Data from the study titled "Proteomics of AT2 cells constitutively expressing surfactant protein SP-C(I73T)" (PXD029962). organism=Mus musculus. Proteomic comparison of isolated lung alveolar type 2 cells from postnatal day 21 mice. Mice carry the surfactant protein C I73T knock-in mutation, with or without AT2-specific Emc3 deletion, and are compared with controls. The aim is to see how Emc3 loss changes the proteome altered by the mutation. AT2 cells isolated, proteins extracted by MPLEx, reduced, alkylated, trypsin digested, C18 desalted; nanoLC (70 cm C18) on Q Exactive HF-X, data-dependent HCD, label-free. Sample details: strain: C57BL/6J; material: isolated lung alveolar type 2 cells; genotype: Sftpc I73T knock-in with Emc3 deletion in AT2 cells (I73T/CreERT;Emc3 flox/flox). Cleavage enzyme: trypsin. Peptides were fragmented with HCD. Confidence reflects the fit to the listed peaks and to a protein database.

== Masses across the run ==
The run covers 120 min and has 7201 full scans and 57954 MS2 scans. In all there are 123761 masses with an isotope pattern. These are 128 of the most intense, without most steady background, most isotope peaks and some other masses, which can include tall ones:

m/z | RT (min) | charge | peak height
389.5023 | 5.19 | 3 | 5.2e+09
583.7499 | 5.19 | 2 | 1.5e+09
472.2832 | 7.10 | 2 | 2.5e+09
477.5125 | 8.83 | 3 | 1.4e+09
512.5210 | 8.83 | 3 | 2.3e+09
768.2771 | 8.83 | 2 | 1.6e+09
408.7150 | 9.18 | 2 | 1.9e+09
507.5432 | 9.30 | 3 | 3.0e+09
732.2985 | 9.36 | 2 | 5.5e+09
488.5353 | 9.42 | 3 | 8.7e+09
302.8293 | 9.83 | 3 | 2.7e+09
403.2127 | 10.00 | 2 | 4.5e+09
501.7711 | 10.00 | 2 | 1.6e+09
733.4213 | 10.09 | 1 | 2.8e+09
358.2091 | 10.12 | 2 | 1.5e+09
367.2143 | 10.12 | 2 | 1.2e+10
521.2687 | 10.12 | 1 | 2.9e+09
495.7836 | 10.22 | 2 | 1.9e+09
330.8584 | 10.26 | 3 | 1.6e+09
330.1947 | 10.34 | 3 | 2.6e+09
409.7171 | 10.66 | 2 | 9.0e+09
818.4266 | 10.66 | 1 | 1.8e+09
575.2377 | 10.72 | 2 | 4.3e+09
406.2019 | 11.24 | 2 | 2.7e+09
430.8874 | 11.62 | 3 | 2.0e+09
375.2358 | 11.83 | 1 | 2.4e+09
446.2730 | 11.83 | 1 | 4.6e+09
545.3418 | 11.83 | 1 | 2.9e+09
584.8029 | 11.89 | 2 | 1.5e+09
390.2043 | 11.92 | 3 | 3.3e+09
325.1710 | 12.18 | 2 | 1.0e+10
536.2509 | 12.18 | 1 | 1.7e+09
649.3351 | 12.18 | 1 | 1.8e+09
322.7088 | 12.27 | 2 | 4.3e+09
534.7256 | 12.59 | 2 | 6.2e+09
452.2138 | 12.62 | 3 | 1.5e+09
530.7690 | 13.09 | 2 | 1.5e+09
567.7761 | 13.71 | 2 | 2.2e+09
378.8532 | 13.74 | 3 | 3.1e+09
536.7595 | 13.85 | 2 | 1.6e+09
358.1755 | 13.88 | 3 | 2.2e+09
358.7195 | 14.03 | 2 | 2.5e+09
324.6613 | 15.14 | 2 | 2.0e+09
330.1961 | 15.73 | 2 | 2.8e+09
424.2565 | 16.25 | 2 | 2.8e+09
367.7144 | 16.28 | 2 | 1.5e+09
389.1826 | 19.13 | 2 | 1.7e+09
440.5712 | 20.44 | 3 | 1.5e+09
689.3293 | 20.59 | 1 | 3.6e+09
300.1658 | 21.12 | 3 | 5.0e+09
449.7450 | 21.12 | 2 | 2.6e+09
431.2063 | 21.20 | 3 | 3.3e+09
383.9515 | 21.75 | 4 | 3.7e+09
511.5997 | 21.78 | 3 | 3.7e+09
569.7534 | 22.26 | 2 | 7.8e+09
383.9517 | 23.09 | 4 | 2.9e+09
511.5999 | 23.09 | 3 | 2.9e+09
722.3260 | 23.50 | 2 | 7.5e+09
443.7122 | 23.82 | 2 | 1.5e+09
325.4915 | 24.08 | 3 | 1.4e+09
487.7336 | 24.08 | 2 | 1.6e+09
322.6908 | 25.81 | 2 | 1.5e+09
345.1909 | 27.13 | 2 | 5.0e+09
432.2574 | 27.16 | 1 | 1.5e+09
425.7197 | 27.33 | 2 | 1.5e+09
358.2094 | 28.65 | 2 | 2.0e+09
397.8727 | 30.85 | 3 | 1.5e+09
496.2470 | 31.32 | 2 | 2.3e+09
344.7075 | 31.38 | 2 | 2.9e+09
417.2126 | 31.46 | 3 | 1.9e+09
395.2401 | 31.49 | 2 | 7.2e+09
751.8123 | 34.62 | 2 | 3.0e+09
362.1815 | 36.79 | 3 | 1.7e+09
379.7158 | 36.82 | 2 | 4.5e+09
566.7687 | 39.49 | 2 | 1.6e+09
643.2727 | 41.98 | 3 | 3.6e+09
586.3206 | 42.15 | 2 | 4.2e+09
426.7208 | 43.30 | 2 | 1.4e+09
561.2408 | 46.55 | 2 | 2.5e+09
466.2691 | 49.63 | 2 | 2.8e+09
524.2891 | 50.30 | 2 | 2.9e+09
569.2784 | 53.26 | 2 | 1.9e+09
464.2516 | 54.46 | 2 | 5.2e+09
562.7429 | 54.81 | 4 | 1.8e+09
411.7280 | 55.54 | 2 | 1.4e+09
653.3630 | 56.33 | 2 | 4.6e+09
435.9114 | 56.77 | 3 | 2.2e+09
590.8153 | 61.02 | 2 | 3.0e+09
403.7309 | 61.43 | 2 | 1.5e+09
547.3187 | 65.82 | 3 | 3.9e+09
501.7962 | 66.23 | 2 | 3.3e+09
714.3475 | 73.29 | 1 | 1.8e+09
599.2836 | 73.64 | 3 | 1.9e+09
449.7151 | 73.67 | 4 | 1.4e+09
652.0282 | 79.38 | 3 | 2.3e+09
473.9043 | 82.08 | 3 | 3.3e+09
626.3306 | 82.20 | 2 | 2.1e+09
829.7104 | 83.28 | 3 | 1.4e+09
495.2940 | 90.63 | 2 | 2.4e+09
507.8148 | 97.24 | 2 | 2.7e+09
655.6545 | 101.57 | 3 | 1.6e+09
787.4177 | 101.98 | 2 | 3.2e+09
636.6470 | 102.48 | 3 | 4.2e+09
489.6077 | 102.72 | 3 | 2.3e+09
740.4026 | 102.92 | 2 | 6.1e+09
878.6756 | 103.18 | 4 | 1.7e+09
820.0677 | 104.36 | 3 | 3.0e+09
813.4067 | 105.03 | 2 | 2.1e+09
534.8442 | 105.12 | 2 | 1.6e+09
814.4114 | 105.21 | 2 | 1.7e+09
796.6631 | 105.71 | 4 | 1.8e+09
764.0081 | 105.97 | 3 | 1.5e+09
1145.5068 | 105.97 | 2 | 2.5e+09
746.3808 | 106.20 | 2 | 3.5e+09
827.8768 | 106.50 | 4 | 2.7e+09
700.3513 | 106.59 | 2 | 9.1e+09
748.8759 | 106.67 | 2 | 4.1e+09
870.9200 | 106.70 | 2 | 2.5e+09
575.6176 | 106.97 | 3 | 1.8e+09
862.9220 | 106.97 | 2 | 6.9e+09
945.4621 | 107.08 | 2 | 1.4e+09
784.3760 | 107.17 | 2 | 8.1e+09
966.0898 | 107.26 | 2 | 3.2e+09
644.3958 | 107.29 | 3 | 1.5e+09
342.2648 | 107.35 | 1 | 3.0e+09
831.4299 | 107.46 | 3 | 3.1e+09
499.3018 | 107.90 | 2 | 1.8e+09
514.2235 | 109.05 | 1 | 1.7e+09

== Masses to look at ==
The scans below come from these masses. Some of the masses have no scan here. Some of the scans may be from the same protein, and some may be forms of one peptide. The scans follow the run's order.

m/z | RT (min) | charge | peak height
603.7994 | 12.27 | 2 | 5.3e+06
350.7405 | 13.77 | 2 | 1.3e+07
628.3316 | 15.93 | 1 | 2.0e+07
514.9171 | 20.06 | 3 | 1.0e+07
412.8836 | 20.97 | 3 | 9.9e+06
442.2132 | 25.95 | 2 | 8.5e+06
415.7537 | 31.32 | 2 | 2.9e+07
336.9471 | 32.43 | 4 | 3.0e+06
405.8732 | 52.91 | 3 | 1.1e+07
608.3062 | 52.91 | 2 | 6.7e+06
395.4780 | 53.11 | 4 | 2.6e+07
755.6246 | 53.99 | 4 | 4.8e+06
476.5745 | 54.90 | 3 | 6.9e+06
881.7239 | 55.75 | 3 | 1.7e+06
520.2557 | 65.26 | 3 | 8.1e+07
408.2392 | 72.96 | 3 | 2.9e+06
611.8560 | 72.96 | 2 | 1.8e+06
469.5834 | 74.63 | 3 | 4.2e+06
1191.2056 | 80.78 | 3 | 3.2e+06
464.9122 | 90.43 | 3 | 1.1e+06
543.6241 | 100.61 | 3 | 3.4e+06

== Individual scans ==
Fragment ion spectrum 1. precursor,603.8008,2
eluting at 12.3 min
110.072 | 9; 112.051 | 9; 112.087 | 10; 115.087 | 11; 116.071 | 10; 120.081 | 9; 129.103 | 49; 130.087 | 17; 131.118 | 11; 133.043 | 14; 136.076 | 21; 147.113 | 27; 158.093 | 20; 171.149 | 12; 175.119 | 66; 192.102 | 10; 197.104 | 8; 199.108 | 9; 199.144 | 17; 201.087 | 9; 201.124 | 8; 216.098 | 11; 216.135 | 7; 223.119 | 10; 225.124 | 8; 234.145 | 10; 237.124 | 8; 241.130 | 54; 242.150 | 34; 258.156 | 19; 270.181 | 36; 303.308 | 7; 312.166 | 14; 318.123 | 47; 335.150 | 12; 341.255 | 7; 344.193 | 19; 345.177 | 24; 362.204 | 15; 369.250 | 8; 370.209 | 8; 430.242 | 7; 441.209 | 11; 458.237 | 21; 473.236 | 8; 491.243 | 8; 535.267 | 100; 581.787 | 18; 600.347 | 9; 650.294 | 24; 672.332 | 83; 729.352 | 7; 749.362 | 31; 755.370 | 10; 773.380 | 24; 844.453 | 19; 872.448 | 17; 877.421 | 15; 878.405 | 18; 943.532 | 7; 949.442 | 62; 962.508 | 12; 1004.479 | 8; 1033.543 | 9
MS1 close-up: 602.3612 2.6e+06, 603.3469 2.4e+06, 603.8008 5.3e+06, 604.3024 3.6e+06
Peaks accounted for:
y1 +R 175.12
y2 +C(+57.02) 335.15
y4 +TV 535.27
y5 +D 650.29
y6 +V 749.36
y7 +E 878.41
y8 +A 949.44
b2 +TR 258.16
b4 +AE 458.24
b6 +VD 672.33
b7 +T 773.38
b8 +V 872.45
y1-NH3 158.09
y2-NH3 318.12
b2-NH3 241.13
b3-NH3 312.17
b4-NH3 441.21
b7-H2O 755.37
a4 430.24
a8 844.45
internal-AE 201.09
internal-TV 201.12
imm R-NH3 112.09
imm C(cam) 133.04
What it could be:
1. TRAEVDTVC(+57.02)R (0.99)
Protein: H-2 class II histocompatibility antigen, A-Q beta chain (H2-Ab1, P06342)

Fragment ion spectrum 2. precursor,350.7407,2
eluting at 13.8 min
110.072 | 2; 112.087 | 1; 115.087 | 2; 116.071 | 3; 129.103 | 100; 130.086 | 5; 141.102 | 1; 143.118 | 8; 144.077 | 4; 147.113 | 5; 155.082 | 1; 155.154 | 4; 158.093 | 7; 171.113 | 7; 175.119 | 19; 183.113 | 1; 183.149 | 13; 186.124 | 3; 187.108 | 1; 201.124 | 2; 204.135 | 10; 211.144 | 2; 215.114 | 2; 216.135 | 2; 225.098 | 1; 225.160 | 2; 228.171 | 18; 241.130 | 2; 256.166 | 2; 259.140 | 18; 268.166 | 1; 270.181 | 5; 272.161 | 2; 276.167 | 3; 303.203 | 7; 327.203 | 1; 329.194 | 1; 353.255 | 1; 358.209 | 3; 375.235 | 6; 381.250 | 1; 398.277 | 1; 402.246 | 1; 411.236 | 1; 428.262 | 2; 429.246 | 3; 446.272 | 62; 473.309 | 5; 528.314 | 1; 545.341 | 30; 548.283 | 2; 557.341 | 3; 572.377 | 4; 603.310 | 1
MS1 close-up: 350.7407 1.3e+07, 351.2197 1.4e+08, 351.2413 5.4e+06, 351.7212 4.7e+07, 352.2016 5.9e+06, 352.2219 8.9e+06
Peaks accounted for:
y1 +K 147.11
y2 +G 204.14
y3 +V 303.20
y5 +GI 473.31
y6 +V 572.38
b2 +KV 228.17
b4 +GI 398.28
y1-H2O 129.10
y1-NH3 130.09
y2-H2O 186.12
y2-NH3 187.11
b2-NH3 211.14
b3-NH3 268.17
b4-NH3 381.25
What it could be:
1. KVGIVGK (0.99)
Protein: Large ribosomal subunit protein eL43 (Rpl37a, P61514)

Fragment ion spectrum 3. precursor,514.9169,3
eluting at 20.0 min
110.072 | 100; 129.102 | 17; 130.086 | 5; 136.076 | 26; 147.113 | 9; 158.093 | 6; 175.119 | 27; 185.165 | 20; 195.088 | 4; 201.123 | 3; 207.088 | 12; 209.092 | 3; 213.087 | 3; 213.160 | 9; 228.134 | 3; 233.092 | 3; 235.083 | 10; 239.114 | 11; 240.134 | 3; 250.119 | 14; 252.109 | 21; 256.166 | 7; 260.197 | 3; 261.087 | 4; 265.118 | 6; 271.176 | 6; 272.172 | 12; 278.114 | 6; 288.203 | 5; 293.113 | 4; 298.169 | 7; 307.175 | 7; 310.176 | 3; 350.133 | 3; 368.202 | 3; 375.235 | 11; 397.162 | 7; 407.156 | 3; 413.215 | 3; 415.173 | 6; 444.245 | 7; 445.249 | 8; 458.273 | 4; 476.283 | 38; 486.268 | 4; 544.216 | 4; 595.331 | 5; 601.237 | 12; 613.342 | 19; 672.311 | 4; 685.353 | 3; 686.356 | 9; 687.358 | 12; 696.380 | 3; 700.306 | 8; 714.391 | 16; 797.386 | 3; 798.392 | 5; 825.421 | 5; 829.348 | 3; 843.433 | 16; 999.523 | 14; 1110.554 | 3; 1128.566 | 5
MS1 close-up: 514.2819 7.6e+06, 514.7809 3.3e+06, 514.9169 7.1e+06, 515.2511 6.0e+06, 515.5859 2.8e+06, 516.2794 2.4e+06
Peaks accounted for:
y1 +R 175.12
y2 +L 288.20
y3 +S 375.24
y4 +T 476.28
y5 +H 613.34
y5 2+ 307.18
y6 +T 714.39
y7 +E 843.43
y9 +GV 999.52
y10 +E 1128.57
b2 +HN 252.11
b3 +Y 415.17
b4 +E 544.22
b5 +G 601.24
b6 +V 700.31
b7 +E 829.35
y1-NH3 158.09
y2-NH3 271.18
y4-H2O 458.27
y5-H2O 595.33
y5-H2O 2+ 298.17
y6-H2O 696.38
y7-H2O 825.42
y7-H2O 2+ 413.22
y10-H2O 1110.55
b2-NH3 235.08
b3-H2O 397.16
a6 672.31
internal-SL 201.12
internal-TH 239.11
internal-NY-CO 250.12
internal-YE-CO 265.12
internal-NY 278.11
internal-YE 293.11
internal-YEG 350.13
internal-NYE 407.16
imm H 110.07
imm Y 136.08
What it could be:
1. HNYEGVETHTSLR (0.99)
Protein: H-2 class II histocompatibility antigen, A-Q beta chain (H2-Ab1, P06342)

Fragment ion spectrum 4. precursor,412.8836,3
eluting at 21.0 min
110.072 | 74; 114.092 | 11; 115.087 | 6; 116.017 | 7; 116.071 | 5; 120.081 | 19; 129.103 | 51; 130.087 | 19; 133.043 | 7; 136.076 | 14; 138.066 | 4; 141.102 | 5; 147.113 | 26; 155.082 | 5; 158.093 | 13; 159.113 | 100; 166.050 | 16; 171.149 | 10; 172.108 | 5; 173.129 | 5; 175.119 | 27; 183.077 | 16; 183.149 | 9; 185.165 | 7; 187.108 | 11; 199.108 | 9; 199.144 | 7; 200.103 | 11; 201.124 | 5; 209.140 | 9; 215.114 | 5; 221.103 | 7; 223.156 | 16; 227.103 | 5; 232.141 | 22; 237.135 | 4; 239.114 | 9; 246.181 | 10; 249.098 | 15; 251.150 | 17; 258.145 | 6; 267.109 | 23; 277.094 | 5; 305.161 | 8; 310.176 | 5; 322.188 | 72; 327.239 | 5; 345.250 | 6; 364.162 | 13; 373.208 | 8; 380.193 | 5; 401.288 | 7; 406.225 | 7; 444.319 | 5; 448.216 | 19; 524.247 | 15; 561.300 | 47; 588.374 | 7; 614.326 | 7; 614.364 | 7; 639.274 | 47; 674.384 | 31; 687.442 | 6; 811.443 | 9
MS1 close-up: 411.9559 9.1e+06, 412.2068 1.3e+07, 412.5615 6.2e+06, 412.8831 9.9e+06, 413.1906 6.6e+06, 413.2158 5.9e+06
Peaks accounted for:
y1 +R 175.12
y2 +G 232.14
y4 +SE 448.22
y5 +I 561.30
y6 +I 674.38
y7 +H 811.44
y7 2+ 406.23
b2 +AQ 200.10
y1-NH3 158.09
y2-NH3 215.11
b2-NH3 183.08
a2 172.11
internal-PEH 364.16
internal-EHI 380.19
imm H 110.07
What it could be:
1. AQPEHIISEGR (0.99)
Protein: 3-mercaptopyruvate sulfurtransferase (Mpst, Q99J99)

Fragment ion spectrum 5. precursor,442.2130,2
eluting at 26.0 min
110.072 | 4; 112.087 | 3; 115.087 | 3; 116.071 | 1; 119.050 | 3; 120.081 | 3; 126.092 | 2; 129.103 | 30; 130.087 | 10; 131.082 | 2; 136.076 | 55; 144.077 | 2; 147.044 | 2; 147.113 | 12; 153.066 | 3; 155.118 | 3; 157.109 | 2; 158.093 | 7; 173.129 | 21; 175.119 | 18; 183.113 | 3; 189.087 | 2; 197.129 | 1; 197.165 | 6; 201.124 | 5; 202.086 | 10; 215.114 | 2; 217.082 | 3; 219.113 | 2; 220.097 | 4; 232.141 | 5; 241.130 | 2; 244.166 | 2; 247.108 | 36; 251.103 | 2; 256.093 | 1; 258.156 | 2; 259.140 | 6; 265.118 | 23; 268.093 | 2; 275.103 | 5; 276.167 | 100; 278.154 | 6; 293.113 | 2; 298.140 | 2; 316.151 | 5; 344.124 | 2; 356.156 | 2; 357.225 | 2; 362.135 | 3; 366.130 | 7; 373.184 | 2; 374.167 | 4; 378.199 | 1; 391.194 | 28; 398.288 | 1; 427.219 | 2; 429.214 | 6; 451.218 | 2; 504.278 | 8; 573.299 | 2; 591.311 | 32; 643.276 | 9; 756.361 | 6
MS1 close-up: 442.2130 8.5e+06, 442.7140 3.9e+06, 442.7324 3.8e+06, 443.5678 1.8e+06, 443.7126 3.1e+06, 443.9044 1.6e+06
Peaks accounted for:
y1 +R 175.12
y2 +T 276.17
y3 +D 391.19
y4 +L 504.28
y5 +S 591.31
b2 +EY 293.11
y1-H2O 157.11
y1-NH3 158.09
y2-H2O 258.16
y2-NH3 259.14
y3-H2O 373.18
y3-NH3 374.17
y5-H2O 573.30
b2-H2O 275.10
b3-H2O 362.14
a2 265.12
internal-SL-CO 173.13
internal-SL-H2O 183.11
internal-DT-CO 189.09
internal-SL 201.12
internal-DT 217.08
internal-YS 251.10
internal-SLD-H2O 298.14
internal-SLD 316.15
imm R-NH3 112.09
imm Y 136.08
What it could be:
1. EYSLDTR (0.99)
Protein: Superkiller complex protein 8 (Skic8, Q9ERF3)

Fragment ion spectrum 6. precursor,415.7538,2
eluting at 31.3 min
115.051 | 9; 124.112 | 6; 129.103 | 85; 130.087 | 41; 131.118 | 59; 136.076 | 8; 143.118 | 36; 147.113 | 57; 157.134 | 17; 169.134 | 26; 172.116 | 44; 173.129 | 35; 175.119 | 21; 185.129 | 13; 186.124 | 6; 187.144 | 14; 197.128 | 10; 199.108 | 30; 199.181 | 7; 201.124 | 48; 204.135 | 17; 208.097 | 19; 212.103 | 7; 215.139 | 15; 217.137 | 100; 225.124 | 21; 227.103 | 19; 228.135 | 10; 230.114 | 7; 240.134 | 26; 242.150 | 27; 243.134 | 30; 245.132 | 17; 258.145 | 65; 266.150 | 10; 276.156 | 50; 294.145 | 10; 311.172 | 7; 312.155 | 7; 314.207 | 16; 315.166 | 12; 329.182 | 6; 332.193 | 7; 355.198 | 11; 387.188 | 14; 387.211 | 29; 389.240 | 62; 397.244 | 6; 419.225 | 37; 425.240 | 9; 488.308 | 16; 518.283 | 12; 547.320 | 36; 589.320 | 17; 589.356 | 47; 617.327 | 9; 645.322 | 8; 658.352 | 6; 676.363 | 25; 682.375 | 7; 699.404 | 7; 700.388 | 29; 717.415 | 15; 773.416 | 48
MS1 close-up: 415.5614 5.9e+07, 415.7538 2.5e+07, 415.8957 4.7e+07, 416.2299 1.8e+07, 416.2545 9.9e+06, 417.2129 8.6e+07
Peaks accounted for:
y1 +K 147.11
y2 +E 276.16
y3 +L 389.24
y4 +V 488.31
y5 +T 589.36
y6 +Q 717.42
b2 +LQ 242.15
y1-H2O 129.10
y1-NH3 130.09
y2-H2O 258.15
y6-H2O 699.40
y6-NH3 700.39
b2-NH3 225.12
b4-NH3 425.24
internal-QTV-H2O 311.17
internal-TVL 314.21
internal-QTV 329.18
What it could be:
1. LQTVLEK (0.99)
Protein: Alpha-parvin (Parva, Q9EPC1)

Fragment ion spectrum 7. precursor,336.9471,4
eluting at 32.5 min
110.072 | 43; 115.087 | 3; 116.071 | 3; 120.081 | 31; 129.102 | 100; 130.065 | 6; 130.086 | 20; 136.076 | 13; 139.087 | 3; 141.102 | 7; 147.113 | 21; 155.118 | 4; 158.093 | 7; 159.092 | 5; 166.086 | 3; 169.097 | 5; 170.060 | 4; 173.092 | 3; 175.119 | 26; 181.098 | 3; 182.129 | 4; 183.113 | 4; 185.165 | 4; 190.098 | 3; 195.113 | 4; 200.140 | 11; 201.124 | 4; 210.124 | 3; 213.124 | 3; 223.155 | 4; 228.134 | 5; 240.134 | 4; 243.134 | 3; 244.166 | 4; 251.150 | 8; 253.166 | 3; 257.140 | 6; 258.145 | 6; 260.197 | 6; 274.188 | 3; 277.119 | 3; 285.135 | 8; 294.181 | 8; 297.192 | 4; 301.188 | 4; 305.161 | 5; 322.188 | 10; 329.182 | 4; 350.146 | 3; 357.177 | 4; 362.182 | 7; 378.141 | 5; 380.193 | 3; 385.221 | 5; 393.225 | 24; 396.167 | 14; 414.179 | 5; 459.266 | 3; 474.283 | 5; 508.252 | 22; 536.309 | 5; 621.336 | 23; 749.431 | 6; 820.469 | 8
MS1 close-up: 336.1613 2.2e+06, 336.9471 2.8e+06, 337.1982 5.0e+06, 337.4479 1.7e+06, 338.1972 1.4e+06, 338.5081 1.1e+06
Peaks accounted for:
y1 +R 175.12
y2 +F 322.19
y3 +A 393.23
y4 +D 508.25
y5 +I 621.34
y6 +K 749.43
y7 +A 820.47
y8 2+ +P 459.27
y1-NH3 158.09
y2-NH3 305.16
b3-H2O 2+ 141.10
internal-PAK 297.19
internal-KAE 329.18
imm F 120.08
What it could be:
1. VKAEPAKIDAFR (0.99)
Protein: Phosphoglycerate kinase 1 (Pgk1, P09411)

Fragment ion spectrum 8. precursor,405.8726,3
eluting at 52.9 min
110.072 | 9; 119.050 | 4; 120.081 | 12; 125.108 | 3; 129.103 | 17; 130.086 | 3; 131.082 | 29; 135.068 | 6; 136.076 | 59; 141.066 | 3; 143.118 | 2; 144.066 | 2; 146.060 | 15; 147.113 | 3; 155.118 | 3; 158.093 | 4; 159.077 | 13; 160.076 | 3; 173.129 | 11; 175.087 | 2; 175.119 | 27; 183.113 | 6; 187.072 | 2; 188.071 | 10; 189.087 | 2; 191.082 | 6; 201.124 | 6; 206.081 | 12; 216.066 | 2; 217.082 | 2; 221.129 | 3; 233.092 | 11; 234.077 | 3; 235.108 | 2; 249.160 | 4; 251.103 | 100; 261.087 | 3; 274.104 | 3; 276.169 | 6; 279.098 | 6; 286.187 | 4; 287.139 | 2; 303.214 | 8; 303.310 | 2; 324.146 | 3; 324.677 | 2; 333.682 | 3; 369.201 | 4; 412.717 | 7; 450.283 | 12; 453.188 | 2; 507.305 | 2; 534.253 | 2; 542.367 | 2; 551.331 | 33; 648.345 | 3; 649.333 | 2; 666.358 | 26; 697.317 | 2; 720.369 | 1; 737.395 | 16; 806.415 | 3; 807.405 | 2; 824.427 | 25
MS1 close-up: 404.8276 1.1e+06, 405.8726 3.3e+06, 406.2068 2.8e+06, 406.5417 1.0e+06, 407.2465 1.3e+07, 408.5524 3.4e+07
Peaks accounted for:
y1 +R 175.12
y2 +K 303.21
y3 +F 450.28
y4 +T 551.33
y4 2+ 276.17
y5 +D 666.36
y5 2+ 333.68
y6 +A 737.40
y6 2+ 369.20
y7 +S 824.43
y7 2+ 412.72
b2 +DY 279.10
y1-NH3 158.09
y2-NH3 286.19
y5-H2O 648.35
y5-NH3 649.33
y5-H2O 2+ 324.68
y6-NH3 720.37
y7-H2O 806.42
y7-NH3 807.41
b2-H2O 261.09
a2 251.10
internal-SA-CO 131.08
internal-SA-H2O 141.07
internal-SA 159.08
internal-LS-CO 173.13
internal-LS-H2O 183.11
internal-AD 187.07
internal-DT-CO 189.09
internal-LS 201.12
internal-DT 217.08
internal-SAD 274.10
imm F 120.08
imm Y 136.08
What it could be:
1. DYLSADTFKR (0.99)
Protein: Endoplasmic reticulum aminopeptidase 1 (Erap1, Q9EQH2)

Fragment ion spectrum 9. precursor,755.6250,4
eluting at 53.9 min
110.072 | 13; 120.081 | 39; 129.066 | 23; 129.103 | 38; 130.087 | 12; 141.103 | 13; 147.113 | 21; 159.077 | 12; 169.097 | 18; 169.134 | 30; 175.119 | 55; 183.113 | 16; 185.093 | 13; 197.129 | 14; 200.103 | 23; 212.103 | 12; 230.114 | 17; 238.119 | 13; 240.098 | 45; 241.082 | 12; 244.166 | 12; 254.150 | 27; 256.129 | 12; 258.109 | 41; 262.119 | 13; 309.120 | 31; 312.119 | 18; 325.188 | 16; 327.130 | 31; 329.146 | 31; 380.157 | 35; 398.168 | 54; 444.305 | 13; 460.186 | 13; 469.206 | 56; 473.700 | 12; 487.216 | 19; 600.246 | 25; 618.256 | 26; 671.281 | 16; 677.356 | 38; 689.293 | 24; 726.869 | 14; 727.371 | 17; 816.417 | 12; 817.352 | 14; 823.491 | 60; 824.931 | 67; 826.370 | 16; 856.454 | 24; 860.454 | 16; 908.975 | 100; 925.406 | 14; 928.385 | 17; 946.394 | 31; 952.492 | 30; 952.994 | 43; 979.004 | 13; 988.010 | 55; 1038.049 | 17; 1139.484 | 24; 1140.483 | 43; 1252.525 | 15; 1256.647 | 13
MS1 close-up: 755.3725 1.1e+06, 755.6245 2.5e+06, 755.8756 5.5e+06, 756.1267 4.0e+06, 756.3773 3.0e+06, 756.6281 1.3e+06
Peaks accounted for:
y1 +R 175.12
y3 +LR 444.31
y6 +IHE 823.49
y12 2+ 726.87
y14 2+ +PV 824.93
y15 2+ +A 860.45
y16 2+ +P 908.98
y17 2+ +S 952.49
y18 2+ +A 988.01
b2 +EQ 258.11
b5 +SAA 487.22
b6 +M 618.26
b7 +A 689.29
b8 +Q 817.35
b9 +E 946.39
y14-NH3 2+ 816.42
y18-H2O 2+ 979.00
b2-H2O 240.10
b2-NH3 241.08
b3-H2O 327.13
b4-H2O 398.17
b5-H2O 469.21
b6-H2O 600.25
b7-H2O 671.28
b9-H2O 928.39
a2 230.11
internal-PA-CO 141.10
internal-SA 159.08
internal-PA 169.10
internal-PV-CO 169.13
internal-SP 185.09
internal-PV 197.13
internal-AQ 200.10
internal-ASP-H2O 238.12
internal-ASP 256.13
internal-PVQ 325.19
internal-AQE 329.15
internal-MAQE 460.19
imm H 110.07
y12 2+ isotope 727.37
y17 2+ isotope 952.99
What it could be:
1. EQSAAMAQEVASPAPVQGNQSDIHELRR (0.99)
Protein: Keratin, type I cytoskeletal 23 (Krt23, Q99PS0) (or a close relative), a common contaminant

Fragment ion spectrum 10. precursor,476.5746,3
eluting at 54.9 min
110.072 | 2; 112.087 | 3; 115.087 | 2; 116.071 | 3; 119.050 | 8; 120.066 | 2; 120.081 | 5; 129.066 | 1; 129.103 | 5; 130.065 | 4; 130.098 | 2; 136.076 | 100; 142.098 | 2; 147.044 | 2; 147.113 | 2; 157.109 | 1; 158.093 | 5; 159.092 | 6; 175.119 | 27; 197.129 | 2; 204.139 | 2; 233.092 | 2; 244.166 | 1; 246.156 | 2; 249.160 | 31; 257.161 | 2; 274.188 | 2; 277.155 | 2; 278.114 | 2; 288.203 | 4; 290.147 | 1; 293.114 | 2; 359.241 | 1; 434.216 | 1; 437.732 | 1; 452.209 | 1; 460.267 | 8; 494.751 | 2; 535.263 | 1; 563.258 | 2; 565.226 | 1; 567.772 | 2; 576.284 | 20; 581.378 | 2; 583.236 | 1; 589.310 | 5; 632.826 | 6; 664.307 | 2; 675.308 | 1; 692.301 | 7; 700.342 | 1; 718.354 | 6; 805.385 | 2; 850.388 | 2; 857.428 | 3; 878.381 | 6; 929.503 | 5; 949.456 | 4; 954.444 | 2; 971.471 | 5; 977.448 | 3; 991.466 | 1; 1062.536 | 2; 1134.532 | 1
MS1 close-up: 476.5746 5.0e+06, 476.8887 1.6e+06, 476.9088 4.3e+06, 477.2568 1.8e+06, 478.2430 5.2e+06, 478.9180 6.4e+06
Peaks accounted for:
y1 +R 175.12
y2 +V 274.19
y3 +W 460.27
y4 +E 589.31
y5 +E 718.35
y6 2+ +R 437.73
y7 2+ +N 494.75
y8 2+ +Y 576.28
y9 2+ +I 632.83
b2 +YI 277.16
y1-H2O 157.11
y1-NH3 158.09
y2-NH3 257.16
y5-H2O 700.34
y6-NH3 857.43
y7-NH3 971.47
y8-NH3 1134.53
y8-NH3 2+ 567.77
a2 249.16
internal-YN 278.11
internal-YNR 434.22
internal-YNRE 563.26
imm R-NH3 112.09
imm Y 136.08
imm W 159.09
What it could be:
1. YIYNREEWVR (0.99)
Protein: H-2 class II histocompatibility antigen, A-Q beta chain (H2-Ab1, P06342)

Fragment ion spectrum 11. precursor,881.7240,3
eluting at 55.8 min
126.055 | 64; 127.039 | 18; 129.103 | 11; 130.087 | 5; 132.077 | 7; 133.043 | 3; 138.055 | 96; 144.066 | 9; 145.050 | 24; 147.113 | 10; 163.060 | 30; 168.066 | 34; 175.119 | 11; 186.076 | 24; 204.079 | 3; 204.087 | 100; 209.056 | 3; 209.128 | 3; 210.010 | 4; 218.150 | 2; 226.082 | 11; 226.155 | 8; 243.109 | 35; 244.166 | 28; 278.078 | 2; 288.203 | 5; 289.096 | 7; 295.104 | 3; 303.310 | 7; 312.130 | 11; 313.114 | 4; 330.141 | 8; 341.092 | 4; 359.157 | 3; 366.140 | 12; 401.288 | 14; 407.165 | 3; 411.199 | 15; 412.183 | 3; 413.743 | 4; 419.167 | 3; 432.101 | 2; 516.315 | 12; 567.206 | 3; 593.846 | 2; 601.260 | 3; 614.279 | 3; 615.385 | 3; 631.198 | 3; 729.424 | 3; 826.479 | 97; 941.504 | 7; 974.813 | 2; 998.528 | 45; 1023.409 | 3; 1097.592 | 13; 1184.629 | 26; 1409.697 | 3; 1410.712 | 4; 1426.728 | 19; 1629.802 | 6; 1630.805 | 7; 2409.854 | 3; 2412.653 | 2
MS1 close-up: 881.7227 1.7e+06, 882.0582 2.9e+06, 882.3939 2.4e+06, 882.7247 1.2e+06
Peaks accounted for:
y1 +R 175.12
y2 +I 288.20
y3 +L 401.29
y4 +D 516.32
y5 +V 615.39
y6 +N 729.42
y7 +P 826.48
y7 2+ 413.74
y8 +D 941.50
y9 +G 998.53
y10 +V 1097.59
y11 +S 1184.63
b2 +NQ 243.11
b3 +S 330.14
b6 +VGD 601.26
b2-NH3 226.08
b3-H2O 312.13
b3-NH3 313.11
b4-H2O 411.20
b4-NH3 412.18
oxonium HexNAc fragment 138.06
oxonium HexNAc fragment 144.07
oxonium HexNAc-2H2O 168.07
oxonium HexNAc-H2O 186.08
oxonium HexNAc 204.09
oxonium HexHexNAc 366.14
Y0 1426.73
Y1 1629.80
internal-SVGD 359.16
Y1 isotope 1630.81
What it could be:
1. N(+1216.42)QSVGDPNVDLIR (0.90)
Protein: Lysosome membrane protein 2 (Scarb2, O35114)

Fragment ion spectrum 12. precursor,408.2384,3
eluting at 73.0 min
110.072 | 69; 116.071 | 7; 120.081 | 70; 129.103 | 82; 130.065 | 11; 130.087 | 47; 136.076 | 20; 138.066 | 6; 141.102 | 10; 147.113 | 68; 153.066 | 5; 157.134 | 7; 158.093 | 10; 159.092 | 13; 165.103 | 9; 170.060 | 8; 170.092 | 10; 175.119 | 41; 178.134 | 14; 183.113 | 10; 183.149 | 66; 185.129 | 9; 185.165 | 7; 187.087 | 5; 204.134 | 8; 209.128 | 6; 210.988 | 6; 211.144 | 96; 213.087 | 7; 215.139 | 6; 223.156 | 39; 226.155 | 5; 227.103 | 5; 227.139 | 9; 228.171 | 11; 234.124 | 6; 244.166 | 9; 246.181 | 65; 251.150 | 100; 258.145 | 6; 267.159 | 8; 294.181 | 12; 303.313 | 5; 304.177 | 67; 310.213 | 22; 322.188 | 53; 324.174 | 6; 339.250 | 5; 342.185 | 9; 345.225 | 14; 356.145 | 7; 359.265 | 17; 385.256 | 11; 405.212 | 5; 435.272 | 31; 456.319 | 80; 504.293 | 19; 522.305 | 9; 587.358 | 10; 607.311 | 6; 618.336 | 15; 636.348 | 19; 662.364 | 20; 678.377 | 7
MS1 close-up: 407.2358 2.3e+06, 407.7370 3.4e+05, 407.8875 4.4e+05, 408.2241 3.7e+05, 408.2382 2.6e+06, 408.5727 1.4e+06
Peaks accounted for:
y1 +K 147.11
y2 +V 246.18
y3 +L 359.27
y4 +P 456.32
y5 +M 587.36
y5 2+ 294.18
b2 +HL 251.15
b3 +A 322.19
b4 +I 435.27
b5 +S 522.31
b6 +N 636.35
y1-H2O 129.10
y1-NH3 130.09
y2-H2O 228.17
b3-H2O 304.18
b5-H2O 504.29
b6-H2O 618.34
a2 223.16
internal-LA-CO 157.13
internal-PL-CO 183.15
internal-LA 185.13
internal-PL 211.14
internal-PLV 310.21
internal-MPL 342.19
imm H 110.07
What it could be:
1. HLAISNMPLVK (0.99)
Protein: Endoplasmic reticulum aminopeptidase 1 (Erap1, Q9EQH2)

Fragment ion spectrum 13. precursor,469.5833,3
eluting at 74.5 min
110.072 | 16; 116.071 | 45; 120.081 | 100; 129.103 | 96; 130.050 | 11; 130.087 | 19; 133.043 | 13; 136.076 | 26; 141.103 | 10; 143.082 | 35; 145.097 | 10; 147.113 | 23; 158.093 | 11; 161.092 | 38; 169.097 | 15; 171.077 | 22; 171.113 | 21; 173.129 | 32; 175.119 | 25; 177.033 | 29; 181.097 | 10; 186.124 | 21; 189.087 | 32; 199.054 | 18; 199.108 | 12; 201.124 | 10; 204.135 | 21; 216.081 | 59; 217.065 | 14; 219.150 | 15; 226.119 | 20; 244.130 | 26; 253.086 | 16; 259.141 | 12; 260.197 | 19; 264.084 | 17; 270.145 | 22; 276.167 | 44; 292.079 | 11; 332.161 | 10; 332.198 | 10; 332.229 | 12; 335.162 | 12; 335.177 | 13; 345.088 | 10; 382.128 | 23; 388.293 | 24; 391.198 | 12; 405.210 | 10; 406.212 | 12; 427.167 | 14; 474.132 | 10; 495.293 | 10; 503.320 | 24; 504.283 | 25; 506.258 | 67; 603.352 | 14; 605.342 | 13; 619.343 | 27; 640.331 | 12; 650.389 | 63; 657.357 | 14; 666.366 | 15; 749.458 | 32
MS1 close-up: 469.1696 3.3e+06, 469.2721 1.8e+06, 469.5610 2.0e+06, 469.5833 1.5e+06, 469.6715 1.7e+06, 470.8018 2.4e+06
Peaks accounted for:
y1 +R 175.12
y2 +T 276.17
y3 +E 405.21
y4 +T 506.26
y5 +L 619.34
b6 657.36
y1-NH3 158.09
y2-NH3 259.14
b6-NH3 640.33
What it could be:
1. KTALENMLTETR (0.99)
Protein: Keratin, type I cytoskeletal 23 (Krt23, Q99PS0) (or a close relative), a common contaminant
Probable second peptide in the scan: ATVFLAMGK, charge 2, m/z 469.26; its peaks: y1 147.11, y2 204.14, y3 335.18, y4 406.21, b6 603.35, y6 666.37

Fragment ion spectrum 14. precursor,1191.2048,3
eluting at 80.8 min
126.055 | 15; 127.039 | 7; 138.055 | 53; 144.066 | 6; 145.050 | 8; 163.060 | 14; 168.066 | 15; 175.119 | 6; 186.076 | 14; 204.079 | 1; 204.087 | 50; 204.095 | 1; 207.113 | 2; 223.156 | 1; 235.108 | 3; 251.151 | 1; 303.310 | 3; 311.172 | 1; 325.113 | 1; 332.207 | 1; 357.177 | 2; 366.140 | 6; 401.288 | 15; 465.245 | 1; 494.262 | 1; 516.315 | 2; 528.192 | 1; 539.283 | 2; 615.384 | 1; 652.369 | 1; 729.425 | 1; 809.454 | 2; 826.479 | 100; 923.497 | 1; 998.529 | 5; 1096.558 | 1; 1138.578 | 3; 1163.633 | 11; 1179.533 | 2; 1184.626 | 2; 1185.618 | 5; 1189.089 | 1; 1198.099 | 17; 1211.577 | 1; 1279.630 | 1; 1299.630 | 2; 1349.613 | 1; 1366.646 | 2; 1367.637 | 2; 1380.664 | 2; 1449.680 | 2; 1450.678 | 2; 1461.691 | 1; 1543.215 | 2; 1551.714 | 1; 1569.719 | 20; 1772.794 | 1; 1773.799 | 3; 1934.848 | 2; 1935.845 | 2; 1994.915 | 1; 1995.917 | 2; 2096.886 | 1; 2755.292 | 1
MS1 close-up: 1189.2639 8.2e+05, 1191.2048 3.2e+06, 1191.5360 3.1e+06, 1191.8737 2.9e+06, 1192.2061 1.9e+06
Peaks accounted for:
y1 +R 175.12
y3 +LI 401.29
y4 +D 516.32
y5 +V 615.38
y6 +N 729.43
y7 +P 826.48
y9 +GD 998.53
y11 +SV 1184.63
b2 +AY 235.11
b12 1366.65
y7-NH3 809.45
y8-H2O 923.50
b12-NH3 1349.61
a2 207.11
oxonium HexNAc fragment 138.06
oxonium HexNAc fragment 144.07
oxonium HexNAc-2H2O 168.07
oxonium HexNAc-H2O 186.08
oxonium HexNAc 204.09
oxonium HexHexNAc 366.14
oxonium Hex2HexNAc 528.19
Y0 2+ 1096.56
Y1 2+ 1198.10
Y2 2+ 1299.63
Y3 2+ 1380.66
Y4 2+ 1461.69
internal-PNV 311.17
internal-PNVDL 539.28
internal-PNVDLI 652.37
What it could be:
1. AYVFERN(+1378.48)QSVGDPNVDLIR selected as M+1 (0.90)
Protein: Lysosome membrane protein 2 (Scarb2, O35114)

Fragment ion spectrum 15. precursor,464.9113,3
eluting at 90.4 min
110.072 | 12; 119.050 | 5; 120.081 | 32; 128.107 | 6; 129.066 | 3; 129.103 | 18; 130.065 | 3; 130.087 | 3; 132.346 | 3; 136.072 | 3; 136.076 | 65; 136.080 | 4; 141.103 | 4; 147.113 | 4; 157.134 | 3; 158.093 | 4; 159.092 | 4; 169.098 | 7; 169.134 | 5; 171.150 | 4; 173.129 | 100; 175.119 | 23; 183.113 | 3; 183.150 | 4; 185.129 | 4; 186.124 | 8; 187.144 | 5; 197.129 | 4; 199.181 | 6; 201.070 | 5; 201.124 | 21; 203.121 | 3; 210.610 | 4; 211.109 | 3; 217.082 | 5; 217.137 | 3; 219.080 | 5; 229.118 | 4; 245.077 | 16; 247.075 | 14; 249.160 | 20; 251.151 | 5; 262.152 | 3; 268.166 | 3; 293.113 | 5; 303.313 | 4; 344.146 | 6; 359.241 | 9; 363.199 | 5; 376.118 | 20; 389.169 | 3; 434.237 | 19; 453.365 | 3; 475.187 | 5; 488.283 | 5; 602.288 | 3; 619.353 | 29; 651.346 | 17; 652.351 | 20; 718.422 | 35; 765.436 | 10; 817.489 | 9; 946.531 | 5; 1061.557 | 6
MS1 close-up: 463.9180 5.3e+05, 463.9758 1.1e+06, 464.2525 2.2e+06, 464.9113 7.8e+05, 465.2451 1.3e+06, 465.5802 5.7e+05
Peaks accounted for:
y1 +R 175.12
y2 +S 262.15
y3 +T 363.20
y4 +A 434.24
y5 +K(+57.02) 619.35
y6 +V 718.42
y7 +V 817.49
y8 +E 946.53
y9 +D 1061.56
b2 +SL 201.12
y1-NH3 158.09
b2-H2O 183.11
a2 173.13
internal-DEV 344.15
internal-MDE 376.12
internal-MDEV 475.19
What it could be:
1. SLMDEVVK(+57.02)ATSR (0.90)
Protein: Phosphoglycerate kinase 1 (Pgk1, P09411)

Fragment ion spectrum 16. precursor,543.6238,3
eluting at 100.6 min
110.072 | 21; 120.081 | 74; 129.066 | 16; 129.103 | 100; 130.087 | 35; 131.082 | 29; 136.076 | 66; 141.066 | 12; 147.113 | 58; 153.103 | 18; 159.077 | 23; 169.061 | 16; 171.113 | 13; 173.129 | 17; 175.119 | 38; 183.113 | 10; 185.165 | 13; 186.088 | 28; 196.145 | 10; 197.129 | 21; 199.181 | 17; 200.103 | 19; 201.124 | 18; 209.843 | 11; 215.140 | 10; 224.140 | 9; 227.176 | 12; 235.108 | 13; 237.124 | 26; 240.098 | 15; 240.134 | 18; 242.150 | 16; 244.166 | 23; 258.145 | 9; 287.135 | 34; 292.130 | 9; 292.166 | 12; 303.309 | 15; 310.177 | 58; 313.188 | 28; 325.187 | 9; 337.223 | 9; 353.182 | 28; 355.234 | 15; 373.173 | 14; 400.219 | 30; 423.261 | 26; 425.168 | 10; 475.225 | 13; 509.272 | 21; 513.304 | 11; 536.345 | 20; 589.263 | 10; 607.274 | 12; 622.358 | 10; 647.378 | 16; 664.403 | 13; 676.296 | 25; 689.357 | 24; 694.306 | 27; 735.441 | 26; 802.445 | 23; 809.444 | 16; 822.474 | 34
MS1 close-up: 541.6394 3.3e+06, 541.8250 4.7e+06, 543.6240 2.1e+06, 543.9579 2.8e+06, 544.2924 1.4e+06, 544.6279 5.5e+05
Peaks accounted for:
y1 +K 147.11
y2 +Y 310.18
y3 +L 423.26
y4 +L 536.35
y5 +Q 664.40
y6 +A 735.44
y7 +S 822.47
b2 +KE 258.15
b3 +D 373.17
b5 +FS 607.27
b6 +S 694.31
y1-H2O 129.10
y1-NH3 130.09
y2-H2O 292.17
y5-NH3 647.38
b2-H2O 240.13
b5-H2O 589.26
b6-H2O 676.30
internal-SAQ 287.14
internal-AQL 313.19
internal-QLL 355.23
internal-LSAQ 400.22
imm F 120.08
imm Y 136.08
What it could be:
1. KEDFSSLSAQLLYK (0.99)
Protein: Rabankyrin-5 (Ankfy1, Q810B6)

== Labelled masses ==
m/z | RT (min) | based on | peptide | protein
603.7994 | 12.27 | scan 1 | TRAEVDTVC(+57.02)R | H2-Ab1
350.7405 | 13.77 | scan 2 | KVGIVGK | Rpl37a
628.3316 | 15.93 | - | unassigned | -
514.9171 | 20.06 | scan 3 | HNYEGVETHTSLR | H2-Ab1
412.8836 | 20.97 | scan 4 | AQPEHIISEGR | Mpst
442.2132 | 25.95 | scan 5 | EYSLDTR | Skic8
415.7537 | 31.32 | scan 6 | LQTVLEK | Parva
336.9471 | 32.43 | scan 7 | VKAEPAKIDAFR | Pgk1
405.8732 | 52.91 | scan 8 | DYLSADTFKR | Erap1
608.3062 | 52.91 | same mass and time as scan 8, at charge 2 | DYLSADTFKR | Erap1
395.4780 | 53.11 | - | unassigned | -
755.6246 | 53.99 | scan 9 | EQSAAMAQEVASPAPVQGNQSDIHELRR | Krt23 (or a close relative), a contaminant
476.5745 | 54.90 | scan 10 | YIYNREEWVR | H2-Ab1
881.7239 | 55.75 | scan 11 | N(+1216.42)QSVGDPNVDLIR | Scarb2
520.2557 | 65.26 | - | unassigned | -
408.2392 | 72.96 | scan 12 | HLAISNMPLVK | Erap1
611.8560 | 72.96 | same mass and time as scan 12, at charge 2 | HLAISNMPLVK | Erap1
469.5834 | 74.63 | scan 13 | KTALENMLTETR | Krt23 (or a close relative), a contaminant
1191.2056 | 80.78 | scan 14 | AYVFERN(+1378.48)QSVGDPNVDLIR selected as M+1 | Scarb2
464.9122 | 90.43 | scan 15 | SLMDEVVK(+57.02)ATSR | Pgk1
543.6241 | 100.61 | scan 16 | KEDFSSLSAQLLYK | Ankfy1

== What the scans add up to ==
- Scans 1, 3 and 10: 3 peptides of H-2 class II histocompatibility antigen, A-Q beta chain (H2-Ab1, P06342). These scans cover residues 57-66 and 98-120 of its 265 residues.
- Scans 7 and 15: 2 peptides of Phosphoglycerate kinase 1 (Pgk1, P09411). These scans cover residues 140-151 and 354-365 of its 417 residues.
- Scans 8 and 12: 2 peptides of Endoplasmic reticulum aminopeptidase 1 (Erap1, Q9EQH2). These scans cover residues 202-212 and 439-448 of its 930 residues.
- Scans 9 and 13: 2 peptides of Keratin, type I cytoskeletal 23 (Krt23, Q99PS0), a common contaminant. These scans cover residues 265-292 and 308-319 of its 422 residues.
- Scans 11 and 14: 2 peptides of Lysosome membrane protein 2 (Scarb2, O35114). These scans cover residues 116-134 of its 478 residues.